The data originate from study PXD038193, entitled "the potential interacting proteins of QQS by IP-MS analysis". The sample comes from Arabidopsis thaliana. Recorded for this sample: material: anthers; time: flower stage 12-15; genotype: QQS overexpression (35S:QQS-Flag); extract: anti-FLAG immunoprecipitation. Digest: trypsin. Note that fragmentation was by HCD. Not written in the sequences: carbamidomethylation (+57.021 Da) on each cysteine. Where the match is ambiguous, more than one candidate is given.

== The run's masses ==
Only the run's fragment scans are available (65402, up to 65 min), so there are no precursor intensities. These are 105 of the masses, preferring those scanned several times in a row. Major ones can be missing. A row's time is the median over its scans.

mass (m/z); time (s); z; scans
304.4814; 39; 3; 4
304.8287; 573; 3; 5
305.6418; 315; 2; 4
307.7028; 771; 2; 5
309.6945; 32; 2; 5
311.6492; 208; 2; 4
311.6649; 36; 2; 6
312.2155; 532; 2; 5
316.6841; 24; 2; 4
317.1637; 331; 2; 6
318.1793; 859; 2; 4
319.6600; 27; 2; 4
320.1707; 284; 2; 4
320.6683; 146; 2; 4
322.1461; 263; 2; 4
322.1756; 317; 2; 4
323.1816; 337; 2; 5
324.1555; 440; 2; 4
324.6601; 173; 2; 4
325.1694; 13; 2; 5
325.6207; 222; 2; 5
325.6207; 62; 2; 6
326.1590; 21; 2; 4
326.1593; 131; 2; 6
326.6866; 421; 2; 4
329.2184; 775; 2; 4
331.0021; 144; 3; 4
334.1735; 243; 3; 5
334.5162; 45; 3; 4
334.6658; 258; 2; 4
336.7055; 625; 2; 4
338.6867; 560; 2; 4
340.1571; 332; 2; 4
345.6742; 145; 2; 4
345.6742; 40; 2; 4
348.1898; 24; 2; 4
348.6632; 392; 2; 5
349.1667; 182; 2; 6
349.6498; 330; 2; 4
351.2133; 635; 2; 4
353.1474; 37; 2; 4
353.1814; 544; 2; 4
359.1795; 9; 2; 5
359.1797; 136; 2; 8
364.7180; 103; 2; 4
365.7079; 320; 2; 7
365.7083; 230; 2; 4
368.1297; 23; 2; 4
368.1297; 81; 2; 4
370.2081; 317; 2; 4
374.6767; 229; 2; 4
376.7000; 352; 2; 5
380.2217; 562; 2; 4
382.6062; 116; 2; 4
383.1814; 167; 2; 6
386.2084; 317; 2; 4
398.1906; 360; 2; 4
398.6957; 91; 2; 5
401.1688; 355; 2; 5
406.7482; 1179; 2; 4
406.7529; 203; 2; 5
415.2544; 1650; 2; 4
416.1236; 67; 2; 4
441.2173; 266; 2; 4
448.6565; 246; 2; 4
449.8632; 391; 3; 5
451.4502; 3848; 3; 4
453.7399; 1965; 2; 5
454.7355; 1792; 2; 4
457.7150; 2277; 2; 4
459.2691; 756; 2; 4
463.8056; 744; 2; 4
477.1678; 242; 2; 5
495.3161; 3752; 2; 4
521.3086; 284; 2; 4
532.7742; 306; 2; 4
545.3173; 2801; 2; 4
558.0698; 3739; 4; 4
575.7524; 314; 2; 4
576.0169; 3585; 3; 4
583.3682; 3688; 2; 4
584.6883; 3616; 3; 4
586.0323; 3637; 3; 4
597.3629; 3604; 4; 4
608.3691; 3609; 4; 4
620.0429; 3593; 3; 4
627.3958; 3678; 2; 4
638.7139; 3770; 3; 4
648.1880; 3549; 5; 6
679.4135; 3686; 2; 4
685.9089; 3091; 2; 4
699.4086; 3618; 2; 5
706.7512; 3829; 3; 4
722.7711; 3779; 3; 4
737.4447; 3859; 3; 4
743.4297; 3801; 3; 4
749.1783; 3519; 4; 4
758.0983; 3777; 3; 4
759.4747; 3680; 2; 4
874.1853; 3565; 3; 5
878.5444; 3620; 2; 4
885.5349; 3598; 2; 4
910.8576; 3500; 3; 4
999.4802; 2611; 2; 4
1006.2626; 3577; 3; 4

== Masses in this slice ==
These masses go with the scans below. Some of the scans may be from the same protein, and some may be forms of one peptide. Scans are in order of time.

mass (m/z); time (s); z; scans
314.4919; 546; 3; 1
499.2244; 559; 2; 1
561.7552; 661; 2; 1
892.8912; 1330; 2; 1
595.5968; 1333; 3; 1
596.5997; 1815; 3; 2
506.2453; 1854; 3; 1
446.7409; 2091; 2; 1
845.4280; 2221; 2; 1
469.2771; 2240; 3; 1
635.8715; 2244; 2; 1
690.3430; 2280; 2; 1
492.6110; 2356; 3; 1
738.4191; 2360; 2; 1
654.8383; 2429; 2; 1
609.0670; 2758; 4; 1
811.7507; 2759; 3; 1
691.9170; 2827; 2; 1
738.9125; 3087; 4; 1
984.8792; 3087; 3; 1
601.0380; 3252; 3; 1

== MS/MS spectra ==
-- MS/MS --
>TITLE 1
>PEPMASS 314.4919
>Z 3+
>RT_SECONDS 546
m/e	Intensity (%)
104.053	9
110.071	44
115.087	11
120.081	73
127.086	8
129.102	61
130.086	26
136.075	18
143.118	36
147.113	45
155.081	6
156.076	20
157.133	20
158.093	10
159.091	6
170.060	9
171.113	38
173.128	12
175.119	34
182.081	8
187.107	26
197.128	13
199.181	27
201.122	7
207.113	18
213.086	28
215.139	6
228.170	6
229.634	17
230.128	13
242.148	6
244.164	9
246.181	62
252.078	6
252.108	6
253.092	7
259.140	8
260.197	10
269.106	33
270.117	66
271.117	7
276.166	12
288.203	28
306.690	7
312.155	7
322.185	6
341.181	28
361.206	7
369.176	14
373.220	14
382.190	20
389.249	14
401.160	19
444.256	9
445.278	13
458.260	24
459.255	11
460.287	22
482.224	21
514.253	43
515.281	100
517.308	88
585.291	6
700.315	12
Candidate: AAVDLCHR
How sure: weak, 50%
Not ruled out: none in contention
Identified fragments: Imm-H at 110.071, y1 at 175.119, y5 at 700.315, a2 at 115.087, y1-NH3 at 158.093, b3 at 242.148, y4 at 585.291

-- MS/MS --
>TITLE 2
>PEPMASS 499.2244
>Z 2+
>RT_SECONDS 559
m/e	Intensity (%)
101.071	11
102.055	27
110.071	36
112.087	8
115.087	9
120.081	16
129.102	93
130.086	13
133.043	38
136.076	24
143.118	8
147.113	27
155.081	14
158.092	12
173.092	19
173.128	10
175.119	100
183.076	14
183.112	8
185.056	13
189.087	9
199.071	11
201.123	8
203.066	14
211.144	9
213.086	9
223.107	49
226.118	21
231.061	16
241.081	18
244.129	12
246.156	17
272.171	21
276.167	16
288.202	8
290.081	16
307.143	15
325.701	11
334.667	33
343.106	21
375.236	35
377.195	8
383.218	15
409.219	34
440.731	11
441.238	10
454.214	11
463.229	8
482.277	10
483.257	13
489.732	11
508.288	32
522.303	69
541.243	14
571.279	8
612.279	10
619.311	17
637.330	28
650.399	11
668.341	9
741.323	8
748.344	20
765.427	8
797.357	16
Candidate: EACEVYAR
How sure: very strong, 99%
Not ruled out: none in contention
Identified fragments: y1 at 175.119, Imm-C(cam) at 133.043, y3 at 409.219, y4 at 508.288, y5 at 637.330, a1 at 102.055, Imm-Y at 136.076, b3-H2O at 343.106, a2 at 173.092, y2 at 246.156, y6 at 797.357, b2-H2O at 183.076, y1-NH3 at 158.092, Imm-R-NH3 at 112.087
Apparently also in the isolation window: DDDKFVTR (2+, m/z 498.24): b2 at 231.061, y2 at 276.167, y3 at 375.236, y4 at 522.303, y5 at 650.399, y6 at 765.427

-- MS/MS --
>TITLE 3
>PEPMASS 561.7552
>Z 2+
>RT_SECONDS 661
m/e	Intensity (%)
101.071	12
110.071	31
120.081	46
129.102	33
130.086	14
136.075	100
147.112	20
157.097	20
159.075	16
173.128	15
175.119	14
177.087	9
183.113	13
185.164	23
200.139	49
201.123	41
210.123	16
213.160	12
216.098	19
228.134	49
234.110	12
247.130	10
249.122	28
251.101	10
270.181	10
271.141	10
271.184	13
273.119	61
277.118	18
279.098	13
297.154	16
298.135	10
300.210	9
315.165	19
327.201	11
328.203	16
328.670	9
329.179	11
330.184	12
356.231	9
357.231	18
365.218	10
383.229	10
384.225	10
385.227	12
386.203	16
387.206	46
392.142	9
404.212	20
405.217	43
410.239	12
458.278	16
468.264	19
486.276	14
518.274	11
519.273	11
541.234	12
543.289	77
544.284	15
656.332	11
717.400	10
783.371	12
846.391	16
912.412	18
Candidate: FEDINENNK
How sure: strong, 90%
Not ruled out: none in contention
Identified fragments: Imm-F at 120.081, y1-H2O at 129.102, a2 at 249.122, y1 at 147.112, b2 at 277.118, y7 at 846.391, y1-NH3 at 130.086, b3 at 392.142

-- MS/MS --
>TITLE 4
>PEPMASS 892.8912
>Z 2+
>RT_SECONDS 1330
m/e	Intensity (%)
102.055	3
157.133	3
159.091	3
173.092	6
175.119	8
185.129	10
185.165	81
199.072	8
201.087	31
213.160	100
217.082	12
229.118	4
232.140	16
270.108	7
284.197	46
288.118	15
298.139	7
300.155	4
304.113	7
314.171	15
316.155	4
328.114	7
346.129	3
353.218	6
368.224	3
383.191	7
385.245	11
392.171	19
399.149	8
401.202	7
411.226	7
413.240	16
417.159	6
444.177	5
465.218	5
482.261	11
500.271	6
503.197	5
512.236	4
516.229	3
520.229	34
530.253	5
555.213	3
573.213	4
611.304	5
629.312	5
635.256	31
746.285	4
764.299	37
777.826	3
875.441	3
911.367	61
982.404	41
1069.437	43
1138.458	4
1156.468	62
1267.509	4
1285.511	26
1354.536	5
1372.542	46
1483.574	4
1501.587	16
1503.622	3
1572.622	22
Candidate: VLAESESSAFEDQCGR
How sure: very strong, 99%
Not ruled out: none in contention
Identified fragments: b2 at 213.160, a2 at 185.165, y10 at 1156.468, y7 at 911.367, b3 at 284.197, y12 at 1372.542, y9 at 1069.437, y8 at 982.404, y6 at 764.299, y4 at 520.229, internal AE at 201.087, y5 at 635.256, y11 at 1285.511, y14 at 1572.622, y3 at 392.171, y2 at 232.140, b4 at 413.240, y13 at 1501.587, internal AES at 288.118, internal LAE at 314.171, internal ES at 217.082, a4 at 385.245, b5-H2O at 482.261, internal LA at 185.129, y1 at 175.119, internal ES-H2O at 199.072, internal AES-H2O at 270.108, internal LAES at 401.202, internal SES at 304.113, internal AE-CO at 173.092, internal AESE at 417.159, b5 at 500.271, y12-H2O at 1354.536, b6-H2O at 611.304, b6 at 629.312, y11-H2O at 1267.509, y10-H2O at 1138.458, y13-H2O at 1483.574, y6-H2O at 746.285, internal LA-CO at 157.133, Imm-E at 102.055

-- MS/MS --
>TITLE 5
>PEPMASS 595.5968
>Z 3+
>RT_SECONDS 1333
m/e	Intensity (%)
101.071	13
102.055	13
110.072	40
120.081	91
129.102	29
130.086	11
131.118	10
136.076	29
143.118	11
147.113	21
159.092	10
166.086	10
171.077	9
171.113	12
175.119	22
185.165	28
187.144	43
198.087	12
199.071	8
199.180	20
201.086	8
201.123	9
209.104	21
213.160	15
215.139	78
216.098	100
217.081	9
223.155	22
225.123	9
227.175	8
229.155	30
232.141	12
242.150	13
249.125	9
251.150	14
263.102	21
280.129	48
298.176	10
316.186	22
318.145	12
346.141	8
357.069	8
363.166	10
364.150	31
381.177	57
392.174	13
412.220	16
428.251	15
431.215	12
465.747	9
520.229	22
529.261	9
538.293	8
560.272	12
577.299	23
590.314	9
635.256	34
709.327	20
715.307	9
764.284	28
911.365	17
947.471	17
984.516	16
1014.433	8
The same neutral mass as scan 4, at another charge and at about the same time. Shared peaks include that scan's b2, y1, y2, y3, y4, y5 and y7.
Candidate: VLAESESSAFEDQCGR
How sure: very strong, 99%
Not ruled out: none in contention
Identified fragments: Imm-F at 120.081, y5 at 635.256, a2 at 185.165, y4 at 520.229, y1 at 175.119, y7 at 911.365, b2 at 213.160, y3 at 392.174, Imm-Q at 101.071, Imm-E at 102.055, y2 at 232.141

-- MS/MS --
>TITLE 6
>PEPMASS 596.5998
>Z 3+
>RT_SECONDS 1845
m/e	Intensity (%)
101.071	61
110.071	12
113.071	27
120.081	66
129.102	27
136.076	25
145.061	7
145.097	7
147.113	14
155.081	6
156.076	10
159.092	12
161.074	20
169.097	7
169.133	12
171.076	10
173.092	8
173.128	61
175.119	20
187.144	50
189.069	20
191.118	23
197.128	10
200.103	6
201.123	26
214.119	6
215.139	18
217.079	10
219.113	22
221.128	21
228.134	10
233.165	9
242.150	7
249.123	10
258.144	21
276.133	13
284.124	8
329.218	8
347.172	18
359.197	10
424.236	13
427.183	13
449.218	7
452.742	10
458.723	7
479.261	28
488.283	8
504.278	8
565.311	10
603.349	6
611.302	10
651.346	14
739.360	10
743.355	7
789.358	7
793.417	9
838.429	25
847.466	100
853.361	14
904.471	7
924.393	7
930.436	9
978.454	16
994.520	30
Candidate: FDQFTDYGGGGFHPSR
How sure: weak, 45%
Not ruled out: none in contention
Identified fragments: Imm-F at 120.081, Imm-Q at 101.071, Imm-Y at 136.076, y1 at 175.119, Imm-H at 110.071, y7-H2O at 739.360, y3 at 359.197

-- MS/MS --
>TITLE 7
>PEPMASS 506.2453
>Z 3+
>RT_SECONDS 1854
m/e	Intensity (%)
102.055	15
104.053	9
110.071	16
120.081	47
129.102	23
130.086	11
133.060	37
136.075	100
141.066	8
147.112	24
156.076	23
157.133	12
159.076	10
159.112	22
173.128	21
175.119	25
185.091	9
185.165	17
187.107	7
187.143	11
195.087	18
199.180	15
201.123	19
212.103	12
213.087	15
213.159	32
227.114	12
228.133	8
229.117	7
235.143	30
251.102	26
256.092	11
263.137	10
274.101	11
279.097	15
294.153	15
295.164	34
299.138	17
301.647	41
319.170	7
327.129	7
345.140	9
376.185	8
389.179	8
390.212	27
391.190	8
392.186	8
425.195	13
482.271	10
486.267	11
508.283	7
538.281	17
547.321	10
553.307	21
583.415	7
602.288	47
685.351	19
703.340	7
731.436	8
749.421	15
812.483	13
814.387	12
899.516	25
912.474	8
Candidate: GHVMLFETPDASGR
How sure: very strong, 99%
Not ruled out: none in contention
Identified fragments: Imm-F at 120.081, y6 at 602.288, y6²⁺ at 301.647, y4 at 390.212, y1 at 175.119, b6 at 685.351, b2 at 195.087, b5 at 538.281, Imm-H at 110.071, Imm-E at 102.055, b3 at 294.153, b4 at 425.195, b7 at 814.387, internal DAS at 274.101, internal DAS-H2O at 256.092, Imm-M at 104.053, y3 at 319.170, y7 at 703.340

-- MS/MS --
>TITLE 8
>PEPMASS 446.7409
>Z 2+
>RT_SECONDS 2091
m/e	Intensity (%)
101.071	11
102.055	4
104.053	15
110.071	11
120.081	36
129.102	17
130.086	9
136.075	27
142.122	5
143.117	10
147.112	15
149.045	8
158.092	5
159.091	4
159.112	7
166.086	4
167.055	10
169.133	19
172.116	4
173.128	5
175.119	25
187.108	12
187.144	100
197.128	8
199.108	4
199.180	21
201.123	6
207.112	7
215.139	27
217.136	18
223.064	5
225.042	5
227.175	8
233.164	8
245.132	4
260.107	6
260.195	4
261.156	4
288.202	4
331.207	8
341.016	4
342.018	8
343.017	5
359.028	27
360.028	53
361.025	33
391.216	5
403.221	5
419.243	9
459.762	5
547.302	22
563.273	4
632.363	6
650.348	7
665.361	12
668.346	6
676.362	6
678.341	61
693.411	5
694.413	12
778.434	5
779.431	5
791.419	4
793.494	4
Candidate: TLMQMLR
How sure: very strong, 99%
Not ruled out: none in contention
Identified fragments: a2 at 187.144, y5 at 678.341, b2 at 215.139, y1 at 175.119, y4 at 547.302, Imm-M at 104.053, Imm-Q at 101.071, y3 at 419.243, b2-H2O at 197.128, y1-NH3 at 158.092, y2 at 288.202, y6 at 791.419

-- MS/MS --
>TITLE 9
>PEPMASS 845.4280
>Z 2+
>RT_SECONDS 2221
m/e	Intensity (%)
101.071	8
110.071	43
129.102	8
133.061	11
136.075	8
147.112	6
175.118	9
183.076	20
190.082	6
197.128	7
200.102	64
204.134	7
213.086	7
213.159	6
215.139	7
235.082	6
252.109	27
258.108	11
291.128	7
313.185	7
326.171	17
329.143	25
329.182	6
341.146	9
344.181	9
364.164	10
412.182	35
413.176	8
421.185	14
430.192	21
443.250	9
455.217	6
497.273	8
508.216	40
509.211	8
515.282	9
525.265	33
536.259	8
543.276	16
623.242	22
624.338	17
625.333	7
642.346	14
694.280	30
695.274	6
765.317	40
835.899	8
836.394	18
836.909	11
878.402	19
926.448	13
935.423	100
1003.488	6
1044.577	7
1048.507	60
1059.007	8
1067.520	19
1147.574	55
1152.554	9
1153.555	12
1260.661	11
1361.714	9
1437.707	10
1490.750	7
Candidate: AQETIVIGLAADSGCGK
How sure: very strong, 99%
Not ruled out: none in contention
Identified fragments: y10 at 935.423, b2 at 200.102, y11 at 1048.507, y12 at 1147.574, y5 at 508.216, y8 at 765.317, b4-H2O at 412.182, b5-H2O at 525.265, y7 at 694.280, b3 at 329.143, y6 at 623.242, b4 at 430.192, b2-NH3 at 183.076, y9 at 878.402, b6-H2O at 624.338, internal ETI-H2O at 326.171, b5 at 543.276, y4 at 421.185, b6 at 642.346, y13 at 1260.661, internal QE at 258.108, precursor-NH3²⁺ at 836.909, y3 at 364.164, a5 at 515.282, y14 at 1361.714, internal ETIV at 443.250, internal ETI at 344.181, Imm-Q at 101.071, y1-H2O at 129.102, internal GLAA at 313.185, y2 at 204.134, internal TI at 215.139, internal TI-H2O at 197.128, y15 at 1490.750, internal IV at 213.159, y1 at 147.112

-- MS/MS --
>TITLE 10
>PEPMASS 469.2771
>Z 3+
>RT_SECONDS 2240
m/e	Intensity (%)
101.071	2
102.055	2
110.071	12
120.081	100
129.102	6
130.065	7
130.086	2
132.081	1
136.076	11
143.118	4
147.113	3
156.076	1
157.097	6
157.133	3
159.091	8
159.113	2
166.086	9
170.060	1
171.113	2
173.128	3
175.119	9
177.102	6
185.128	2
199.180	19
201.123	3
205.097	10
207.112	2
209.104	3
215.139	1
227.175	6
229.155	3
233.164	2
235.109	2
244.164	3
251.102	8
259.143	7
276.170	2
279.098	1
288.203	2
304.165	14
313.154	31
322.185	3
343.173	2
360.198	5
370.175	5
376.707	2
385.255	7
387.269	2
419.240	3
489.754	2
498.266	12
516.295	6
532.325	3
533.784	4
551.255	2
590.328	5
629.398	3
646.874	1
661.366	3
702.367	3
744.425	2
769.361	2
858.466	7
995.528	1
Candidate: LILAHNDIEVLR
How sure: very strong, 99%
Not ruled out: none in contention
Identified fragments: a2 at 199.180, y8²⁺ at 498.266, Imm-H at 110.071, y1 at 175.119, y7 at 858.466, b2 at 227.175, y10²⁺ at 590.328, y9²⁺ at 533.784, internal LAH at 322.185, y5 at 629.398, y6 at 744.425, y3 at 387.269, Imm-E at 102.055, y2 at 288.203, y8-NH3²⁺ at 489.754, y8 at 995.528, y11²⁺ at 646.874

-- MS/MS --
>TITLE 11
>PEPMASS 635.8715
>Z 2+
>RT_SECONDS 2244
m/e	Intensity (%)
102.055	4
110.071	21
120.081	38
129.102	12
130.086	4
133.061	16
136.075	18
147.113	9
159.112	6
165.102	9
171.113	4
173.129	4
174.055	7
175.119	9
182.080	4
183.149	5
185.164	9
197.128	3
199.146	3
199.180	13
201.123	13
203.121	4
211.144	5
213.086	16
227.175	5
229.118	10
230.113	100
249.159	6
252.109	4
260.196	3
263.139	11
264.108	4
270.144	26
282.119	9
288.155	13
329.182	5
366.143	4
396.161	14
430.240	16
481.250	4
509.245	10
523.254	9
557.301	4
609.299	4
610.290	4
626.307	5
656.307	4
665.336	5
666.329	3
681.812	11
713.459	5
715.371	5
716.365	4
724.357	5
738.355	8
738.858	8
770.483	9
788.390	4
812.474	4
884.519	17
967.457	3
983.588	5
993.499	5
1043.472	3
Candidate: SSLVNGPTAALLK
How sure: strong, 90%
Not ruled out: none in contention
Identified fragments: b3-H2O at 270.144, y9 at 884.519, b3 at 288.155, y1-H2O at 129.102, y8 at 770.483, y1 at 147.113, y10 at 983.588, y7 at 713.459, y1-NH3 at 130.086, y2 at 260.196

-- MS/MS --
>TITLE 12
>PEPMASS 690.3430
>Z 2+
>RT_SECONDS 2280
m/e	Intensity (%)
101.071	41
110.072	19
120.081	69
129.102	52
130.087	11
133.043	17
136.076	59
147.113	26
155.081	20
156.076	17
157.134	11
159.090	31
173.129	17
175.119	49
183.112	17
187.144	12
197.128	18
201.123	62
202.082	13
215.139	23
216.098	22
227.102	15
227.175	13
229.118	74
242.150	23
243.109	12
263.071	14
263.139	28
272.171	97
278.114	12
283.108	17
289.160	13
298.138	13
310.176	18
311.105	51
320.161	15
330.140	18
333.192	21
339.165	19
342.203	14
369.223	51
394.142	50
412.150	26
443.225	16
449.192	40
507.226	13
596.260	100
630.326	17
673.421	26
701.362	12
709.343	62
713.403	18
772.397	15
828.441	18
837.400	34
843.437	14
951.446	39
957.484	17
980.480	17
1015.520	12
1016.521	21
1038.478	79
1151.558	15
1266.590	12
Candidate: IDISNQIFCNR
How sure: very strong, 99%
Not ruled out: none in contention
Identified fragments: y4 at 596.260, y8 at 1038.478, b2 at 229.118, Imm-F at 120.081, y5 at 709.343, a2 at 201.123, y1 at 175.119, Imm-Q at 101.071, y3 at 449.192, y7 at 951.446, y6 at 837.400, internal SNQ at 330.140, Imm-C(cam) at 133.043, internal ISNQ at 443.225, y9 at 1151.558, b3 at 342.203, y2 at 289.160, y10 at 1266.590

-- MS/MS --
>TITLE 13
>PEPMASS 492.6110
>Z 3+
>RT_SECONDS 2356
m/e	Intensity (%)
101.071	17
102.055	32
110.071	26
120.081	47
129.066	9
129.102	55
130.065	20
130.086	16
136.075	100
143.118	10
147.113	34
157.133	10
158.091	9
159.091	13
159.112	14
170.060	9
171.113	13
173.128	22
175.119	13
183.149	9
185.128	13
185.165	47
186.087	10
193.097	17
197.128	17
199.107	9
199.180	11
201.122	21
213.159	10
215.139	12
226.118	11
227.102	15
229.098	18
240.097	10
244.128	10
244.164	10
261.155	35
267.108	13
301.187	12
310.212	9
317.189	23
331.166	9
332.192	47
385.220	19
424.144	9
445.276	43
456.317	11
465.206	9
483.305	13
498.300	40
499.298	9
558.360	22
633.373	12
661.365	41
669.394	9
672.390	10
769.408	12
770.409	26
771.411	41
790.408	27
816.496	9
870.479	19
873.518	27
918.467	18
Candidate: IRDLYEQLIANK
How sure: very strong, 99%
Not ruled out: none in contention
Identified fragments: Imm-Y at 136.075, y1-H2O at 129.102, y3 at 332.192, y4 at 445.276, b5 at 661.365, b4 at 498.300, y2 at 261.155, y1 at 147.113, Imm-E at 102.055, b6 at 790.408, y5 at 558.360, b3 at 385.220, b7 at 918.467, Imm-Q at 101.071, y1-NH3 at 130.086, a5 at 633.373, y2-NH3 at 244.128, y6-NH3 at 669.394

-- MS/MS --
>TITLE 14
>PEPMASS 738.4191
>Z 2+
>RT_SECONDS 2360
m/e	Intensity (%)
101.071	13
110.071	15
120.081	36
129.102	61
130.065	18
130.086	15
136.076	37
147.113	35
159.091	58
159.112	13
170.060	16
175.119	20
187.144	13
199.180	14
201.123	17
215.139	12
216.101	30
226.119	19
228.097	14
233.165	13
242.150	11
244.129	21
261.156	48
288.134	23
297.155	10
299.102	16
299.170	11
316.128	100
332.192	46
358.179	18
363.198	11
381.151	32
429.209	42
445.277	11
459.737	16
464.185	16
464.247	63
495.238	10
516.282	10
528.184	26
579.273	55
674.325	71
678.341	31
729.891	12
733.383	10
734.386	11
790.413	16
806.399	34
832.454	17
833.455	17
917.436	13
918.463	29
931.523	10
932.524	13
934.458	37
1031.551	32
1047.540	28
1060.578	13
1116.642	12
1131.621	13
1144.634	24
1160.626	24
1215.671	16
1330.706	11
Same neutral mass as scan 13, in a different charge state and at about the same time. Shared peaks include scan 13's b6, b7, y1, y2, y3 and y4.
Candidate: IRDLYEQLIANK
How sure: strong, 90%
Not ruled out: none in contention
Identified fragments: y1-H2O at 129.102, y2 at 261.156, y3 at 332.192, Imm-Y at 136.076, y1 at 147.113, b8 at 1031.551, b7 at 918.463, b9 at 1144.634, y2-NH3 at 244.129, b6 at 790.413, b7²⁺ at 459.737, b10 at 1215.671, y1-NH3 at 130.086, Imm-Q at 101.071, a9 at 1116.642, y4 at 445.277, internal IAN at 299.170, b8²⁺ at 516.282

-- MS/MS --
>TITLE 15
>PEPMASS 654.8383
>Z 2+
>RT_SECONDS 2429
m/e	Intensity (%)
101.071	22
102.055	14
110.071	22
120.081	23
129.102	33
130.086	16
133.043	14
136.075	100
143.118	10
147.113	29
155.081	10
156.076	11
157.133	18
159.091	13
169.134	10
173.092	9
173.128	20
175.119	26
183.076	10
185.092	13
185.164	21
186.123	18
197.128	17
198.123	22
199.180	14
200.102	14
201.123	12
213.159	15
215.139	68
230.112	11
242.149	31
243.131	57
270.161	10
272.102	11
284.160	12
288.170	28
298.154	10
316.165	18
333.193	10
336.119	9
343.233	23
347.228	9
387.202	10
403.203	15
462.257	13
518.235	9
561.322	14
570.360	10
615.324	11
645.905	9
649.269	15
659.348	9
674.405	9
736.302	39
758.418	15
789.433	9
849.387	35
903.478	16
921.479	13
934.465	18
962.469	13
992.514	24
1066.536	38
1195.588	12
Candidate: IEYNDLVDSIK
How sure: very strong, 99%
Not ruled out: none in contention
Identified fragments: Imm-Y at 136.075, a2 at 215.139, b2 at 243.131, y9 at 1066.536, y1-H2O at 129.102, y1 at 147.113, y1-NH3 at 130.086, y8 at 903.478, Imm-E at 102.055, y5 at 561.322, y4 at 462.257, y10 at 1195.588, y3 at 347.228, y7 at 789.433, y6 at 674.405

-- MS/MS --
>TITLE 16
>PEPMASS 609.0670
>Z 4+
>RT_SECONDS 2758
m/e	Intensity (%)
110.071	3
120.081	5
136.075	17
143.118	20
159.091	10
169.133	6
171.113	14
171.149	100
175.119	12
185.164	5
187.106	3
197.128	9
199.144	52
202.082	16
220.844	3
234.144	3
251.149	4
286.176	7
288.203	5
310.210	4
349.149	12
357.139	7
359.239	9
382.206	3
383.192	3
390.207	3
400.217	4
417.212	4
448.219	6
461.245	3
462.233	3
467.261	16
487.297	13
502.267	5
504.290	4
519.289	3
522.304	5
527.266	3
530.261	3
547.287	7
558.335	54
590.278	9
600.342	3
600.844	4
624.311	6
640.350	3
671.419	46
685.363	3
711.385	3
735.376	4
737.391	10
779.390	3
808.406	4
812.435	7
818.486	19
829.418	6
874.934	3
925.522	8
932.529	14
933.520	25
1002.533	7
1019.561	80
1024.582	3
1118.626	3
Candidate: IHASIYPGSDPTHLLQLPGSDSK
How sure: weak, 60%
Not ruled out: none in contention
Identified fragments: Imm-Y at 136.075, y6 at 590.278, b5 at 522.304, b2 at 251.149, b5-H2O at 504.290, y2 at 234.144, y17²⁺ at 874.934, b6 at 685.363, Imm-H at 110.071
Apparently also in the isolation window: VVSNFIAQALR (2+, m/z 609.35): y1 at 175.119, b2 at 199.144, b3 at 286.176, y2 at 288.203, y3 at 359.239, b4 at 400.217, y4 at 487.297, b5 at 547.287, y5 at 558.335, y6 at 671.419, y7 at 818.486, y8 at 932.529, y9 at 1019.561, y10 at 1118.626

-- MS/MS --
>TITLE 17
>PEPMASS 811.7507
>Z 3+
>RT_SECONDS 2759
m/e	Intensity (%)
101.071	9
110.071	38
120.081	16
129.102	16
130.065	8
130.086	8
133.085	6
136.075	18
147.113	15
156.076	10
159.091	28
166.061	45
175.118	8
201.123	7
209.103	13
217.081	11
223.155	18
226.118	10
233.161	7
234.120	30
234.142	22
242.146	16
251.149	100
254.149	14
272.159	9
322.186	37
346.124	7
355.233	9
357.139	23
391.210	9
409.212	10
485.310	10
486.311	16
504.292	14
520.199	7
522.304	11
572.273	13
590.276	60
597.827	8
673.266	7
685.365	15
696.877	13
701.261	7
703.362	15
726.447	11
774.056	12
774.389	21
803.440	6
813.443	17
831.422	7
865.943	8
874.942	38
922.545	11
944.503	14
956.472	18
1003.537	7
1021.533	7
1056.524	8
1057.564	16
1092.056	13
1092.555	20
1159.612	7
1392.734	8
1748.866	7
Candidate: IHASIYPGSDPTHLLQLPGSDSK
How sure: very strong, 99%
Not ruled out: none in contention
Identified fragments: b2 at 251.149, y6 at 590.276, y17²⁺ at 874.942, Imm-H at 110.071, b3 at 322.186, internal PGSD at 357.139, y2 at 234.142, y22³⁺ iso1 at 774.389, y21²⁺ iso1 at 1092.555, Imm-Y at 136.075, a2 at 223.155, y18²⁺ at 956.472, y1-H2O at 129.102, b6 at 685.365, y7 at 703.362, y1 at 147.113, internal ASI-H2O at 254.149, y9 at 944.503, b5-H2O at 504.292, internal HA at 209.103, y6-H2O at 572.273, y21²⁺ at 1092.056, y13²⁺ at 696.877, y22³⁺ at 774.056, b5 at 522.304, b4 at 409.212, internal LLQ at 355.233, internal ASI at 272.159, b4-H2O at 391.210, Imm-Q at 101.071, y11²⁺ at 597.827, b16²⁺ at 865.943, y1-NH3 at 130.086, y20²⁺ at 1056.524, y13 at 1392.734, y8 at 831.422, internal SI at 201.123, y17 at 1748.866

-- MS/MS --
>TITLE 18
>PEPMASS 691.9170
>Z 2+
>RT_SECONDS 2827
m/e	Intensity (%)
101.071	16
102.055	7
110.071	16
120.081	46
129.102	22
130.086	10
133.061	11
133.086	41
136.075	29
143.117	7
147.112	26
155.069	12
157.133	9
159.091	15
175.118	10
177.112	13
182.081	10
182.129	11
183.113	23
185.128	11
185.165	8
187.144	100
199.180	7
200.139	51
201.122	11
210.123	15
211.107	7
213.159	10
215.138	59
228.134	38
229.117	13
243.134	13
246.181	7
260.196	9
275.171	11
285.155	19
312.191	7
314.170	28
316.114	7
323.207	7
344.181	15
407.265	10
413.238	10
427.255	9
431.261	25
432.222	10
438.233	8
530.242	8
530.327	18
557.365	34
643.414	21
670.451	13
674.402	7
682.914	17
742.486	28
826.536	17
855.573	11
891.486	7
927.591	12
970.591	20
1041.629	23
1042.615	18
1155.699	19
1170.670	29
Candidate: QVIDTGVLPTLVK
How sure: very strong, 99%
Not ruled out: none in contention
Identified fragments: a2 at 200.139, b2 at 228.134, y5 at 557.365, y1 at 147.112, y1-H2O at 129.102, y11 at 1155.699, y10 at 1042.615, precursor-H2O²⁺ at 682.914, y8 at 826.536, a1 at 101.071, b2-H2O at 210.123, y6 at 670.451, y9 at 927.591, y1-NH3 at 130.086, b4-H2O at 438.233, b2-NH3 at 211.107, y2 at 246.181, internal LPT at 312.191, b3-H2O at 323.207

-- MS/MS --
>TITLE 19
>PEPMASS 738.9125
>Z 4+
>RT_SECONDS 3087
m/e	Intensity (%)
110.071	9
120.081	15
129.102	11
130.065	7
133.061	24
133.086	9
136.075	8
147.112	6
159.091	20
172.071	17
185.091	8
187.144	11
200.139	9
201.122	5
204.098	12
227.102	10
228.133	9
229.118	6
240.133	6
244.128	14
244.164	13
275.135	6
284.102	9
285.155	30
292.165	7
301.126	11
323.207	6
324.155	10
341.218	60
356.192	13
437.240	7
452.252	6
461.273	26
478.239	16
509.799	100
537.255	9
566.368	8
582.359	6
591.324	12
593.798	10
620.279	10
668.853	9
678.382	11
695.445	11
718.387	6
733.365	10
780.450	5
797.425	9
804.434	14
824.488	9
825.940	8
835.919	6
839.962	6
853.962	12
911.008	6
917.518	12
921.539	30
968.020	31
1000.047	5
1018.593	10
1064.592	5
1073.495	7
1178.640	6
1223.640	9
Candidate: NGIAVEKPIYNHVTGLLDPPELIQPPK
How sure: very strong, 99%
Not ruled out: none in contention
Identified fragments: y9²⁺ at 509.799, y3 at 341.218, b18²⁺ at 968.020, y8 at 921.539, b3 at 285.155, y8²⁺ at 461.273, b2 at 172.071, y2 at 244.164, b4 at 356.192, b16²⁺ at 853.962, internal PPELIQ at 678.382, y6 at 695.445, y1-H2O at 129.102, internal PPE at 324.155, y9 at 1018.593, internal PE at 227.102, b15²⁺ at 797.425, y7 at 824.488, b12²⁺ at 668.853, Imm-H at 110.071, Imm-Y at 136.075, internal PPEL at 437.240, y4-NH3 at 452.252, b13²⁺ at 718.387, y1 at 147.112, y3-H2O at 323.207, internal VE at 229.118, y5 at 582.359, internal VT at 201.122

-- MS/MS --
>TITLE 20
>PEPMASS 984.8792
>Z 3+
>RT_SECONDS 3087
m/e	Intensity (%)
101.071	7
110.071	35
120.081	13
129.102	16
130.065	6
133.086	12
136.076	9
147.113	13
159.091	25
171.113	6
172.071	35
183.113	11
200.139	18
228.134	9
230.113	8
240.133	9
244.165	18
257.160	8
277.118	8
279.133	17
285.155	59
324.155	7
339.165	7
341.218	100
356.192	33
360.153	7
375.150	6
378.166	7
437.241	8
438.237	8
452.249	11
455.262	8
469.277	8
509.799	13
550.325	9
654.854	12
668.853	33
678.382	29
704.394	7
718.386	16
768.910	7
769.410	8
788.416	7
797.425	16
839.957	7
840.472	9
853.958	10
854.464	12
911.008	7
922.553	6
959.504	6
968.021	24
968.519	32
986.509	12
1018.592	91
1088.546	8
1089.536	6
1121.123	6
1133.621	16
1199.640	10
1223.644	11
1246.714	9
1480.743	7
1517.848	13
Same neutral mass as scan 19, in a different charge state and at about the same time. Shared peaks include that scan's b15²⁺, b16²⁺, b18²⁺, y1, y2, y3, y9 and y9²⁺.
Candidate: NGIAVEKPIYNHVTGLLDPPELIQPPK
How sure: very strong, 99%
Not ruled out: none in contention
Identified fragments: y3 at 341.218, y9 at 1018.592, b3 at 285.155, b2 at 172.071, Imm-H at 110.071, b12²⁺ at 668.853, b4 at 356.192, b18²⁺ iso1 at 968.519, internal PPELIQ at 678.382, b18²⁺ at 968.021, y2 at 244.165, b15²⁺ at 797.425, y1-H2O at 129.102, y10 at 1133.621, b13²⁺ at 718.386, y9²⁺ at 509.799, y1 at 147.113, y14 at 1517.848, b16²⁺ iso1 at 854.464, y4-NH3 at 452.249, b16²⁺ at 853.958, b11 at 1199.640, y11 at 1246.714, Imm-Y at 136.076, internal PPELI at 550.325, b5 at 455.262, b14²⁺ iso1 at 769.410, internal PPEL at 437.241, a3 at 257.160, y4 at 469.277, b5-NH3 at 438.237, b14²⁺ at 768.910, Imm-Q at 101.071, b15-H2O²⁺ at 788.416, internal PPE at 324.155, b4-NH3 at 339.165, b18-NH3²⁺ at 959.504, y3²⁺ at 171.113, y20²⁺ at 1121.123

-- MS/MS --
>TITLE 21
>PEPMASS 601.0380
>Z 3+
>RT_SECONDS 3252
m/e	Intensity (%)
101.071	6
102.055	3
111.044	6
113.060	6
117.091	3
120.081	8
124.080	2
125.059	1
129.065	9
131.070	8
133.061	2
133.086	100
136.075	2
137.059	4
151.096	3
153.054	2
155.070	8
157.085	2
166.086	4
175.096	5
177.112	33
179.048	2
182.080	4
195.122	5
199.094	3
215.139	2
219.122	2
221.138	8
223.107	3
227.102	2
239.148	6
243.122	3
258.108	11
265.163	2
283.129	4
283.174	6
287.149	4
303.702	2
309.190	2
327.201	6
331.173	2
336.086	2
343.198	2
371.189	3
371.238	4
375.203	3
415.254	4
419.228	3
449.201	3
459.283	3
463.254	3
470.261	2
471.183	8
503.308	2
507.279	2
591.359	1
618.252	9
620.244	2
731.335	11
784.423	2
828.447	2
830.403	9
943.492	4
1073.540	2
Candidate: no peptide assigned

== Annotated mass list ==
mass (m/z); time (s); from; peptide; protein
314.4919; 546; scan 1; AAVDLCHR (only a guess); Cytosolic IMP-GMP specific 5-nucleotidase, putative (Q8RWN4), if the peptide is right
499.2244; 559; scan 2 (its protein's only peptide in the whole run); EACEVYAR; 2-OXOGLUTARATE (rests on one peptide)
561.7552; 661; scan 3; FEDINENNK; Cytosolic IMP-GMP specific 5-nucleotidase, putative (Q8RWN4)
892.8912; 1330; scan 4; VLAESESSAFEDQCGR; BCA2
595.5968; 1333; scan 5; VLAESESSAFEDQCGR; BCA2
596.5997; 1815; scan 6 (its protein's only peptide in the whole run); FDQFTDYGGGGFHPSR (only a guess); DCAF1, if the peptide is right (rests on one peptide)
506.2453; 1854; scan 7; GHVMLFETPDASGR; NAD-dependent epimerase/dehydratase domain-containing protein (A0A654ERB4)
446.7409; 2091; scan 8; TLMQMLR; NRPB5A
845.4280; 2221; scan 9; AQETIVIGLAADSGCGK; At1g32060
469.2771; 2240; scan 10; LILAHNDIEVLR; Leucine-rich repeat protein contains similarity to elicitor-inducible receptor EIR (Q9LUQ2)
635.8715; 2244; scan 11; SSLVNGPTAALLK; Leucine-rich repeat protein contains similarity to elicitor-inducible receptor EIR (Q9LUQ2)
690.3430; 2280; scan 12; IDISNQIFCNR; Cytosolic IMP-GMP specific 5-nucleotidase, putative (Q8RWN4)
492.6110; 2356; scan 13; IRDLYEQLIANK; At1g32060
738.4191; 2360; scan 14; IRDLYEQLIANK; At1g32060
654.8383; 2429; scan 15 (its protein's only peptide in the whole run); IEYNDLVDSIK; CCR4-4 (rests on one peptide)
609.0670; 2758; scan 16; IHASIYPGSDPTHLLQLPGSDSK (uncertain); NAD-dependent epimerase/dehydratase domain-containing protein (A0A654ERB4), if the peptide is right
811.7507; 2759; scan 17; IHASIYPGSDPTHLLQLPGSDSK; NAD-dependent epimerase/dehydratase domain-containing protein (A0A654ERB4)
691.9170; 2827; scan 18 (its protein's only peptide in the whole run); QVIDTGVLPTLVK; TOL5 (rests on one peptide)
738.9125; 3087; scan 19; NGIAVEKPIYNHVTGLLDPPELIQPPK; At1g32060
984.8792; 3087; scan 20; NGIAVEKPIYNHVTGLLDPPELIQPPK; At1g32060
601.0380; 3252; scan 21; no label; -

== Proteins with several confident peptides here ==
- Scans 3 and 12: 2 peptides of Cytosolic IMP-GMP specific 5-nucleotidase, putative (At1g75210, Q8RWN4). These scans cover residues 143-153 and 542-550 of its 642 residues. Scan 1 may belong here too.
- Scans 7 and 17: 2 peptides of NAD-dependent epimerase/dehydratase domain-containing protein (At2g02400, A0A654ERB4). These scans cover residues 31-53 and 231-244 of its 318 residues. Scan 16 may belong here too.
- Scans 9, 13, 14, 19 and 20: 3 peptides of Phosphoribulokinase, chloroplastic (At1g32060, P25697). These scans cover residues 47-63, 139-165 and 375-386 of its 395 residues.
- Scans 10 and 11: 2 peptides of Leucine-rich repeat protein contains similarity to elicitor-inducible receptor EIR (Q9LUQ2). These scans cover residues 50-61 and 315-327 of its 594 residues.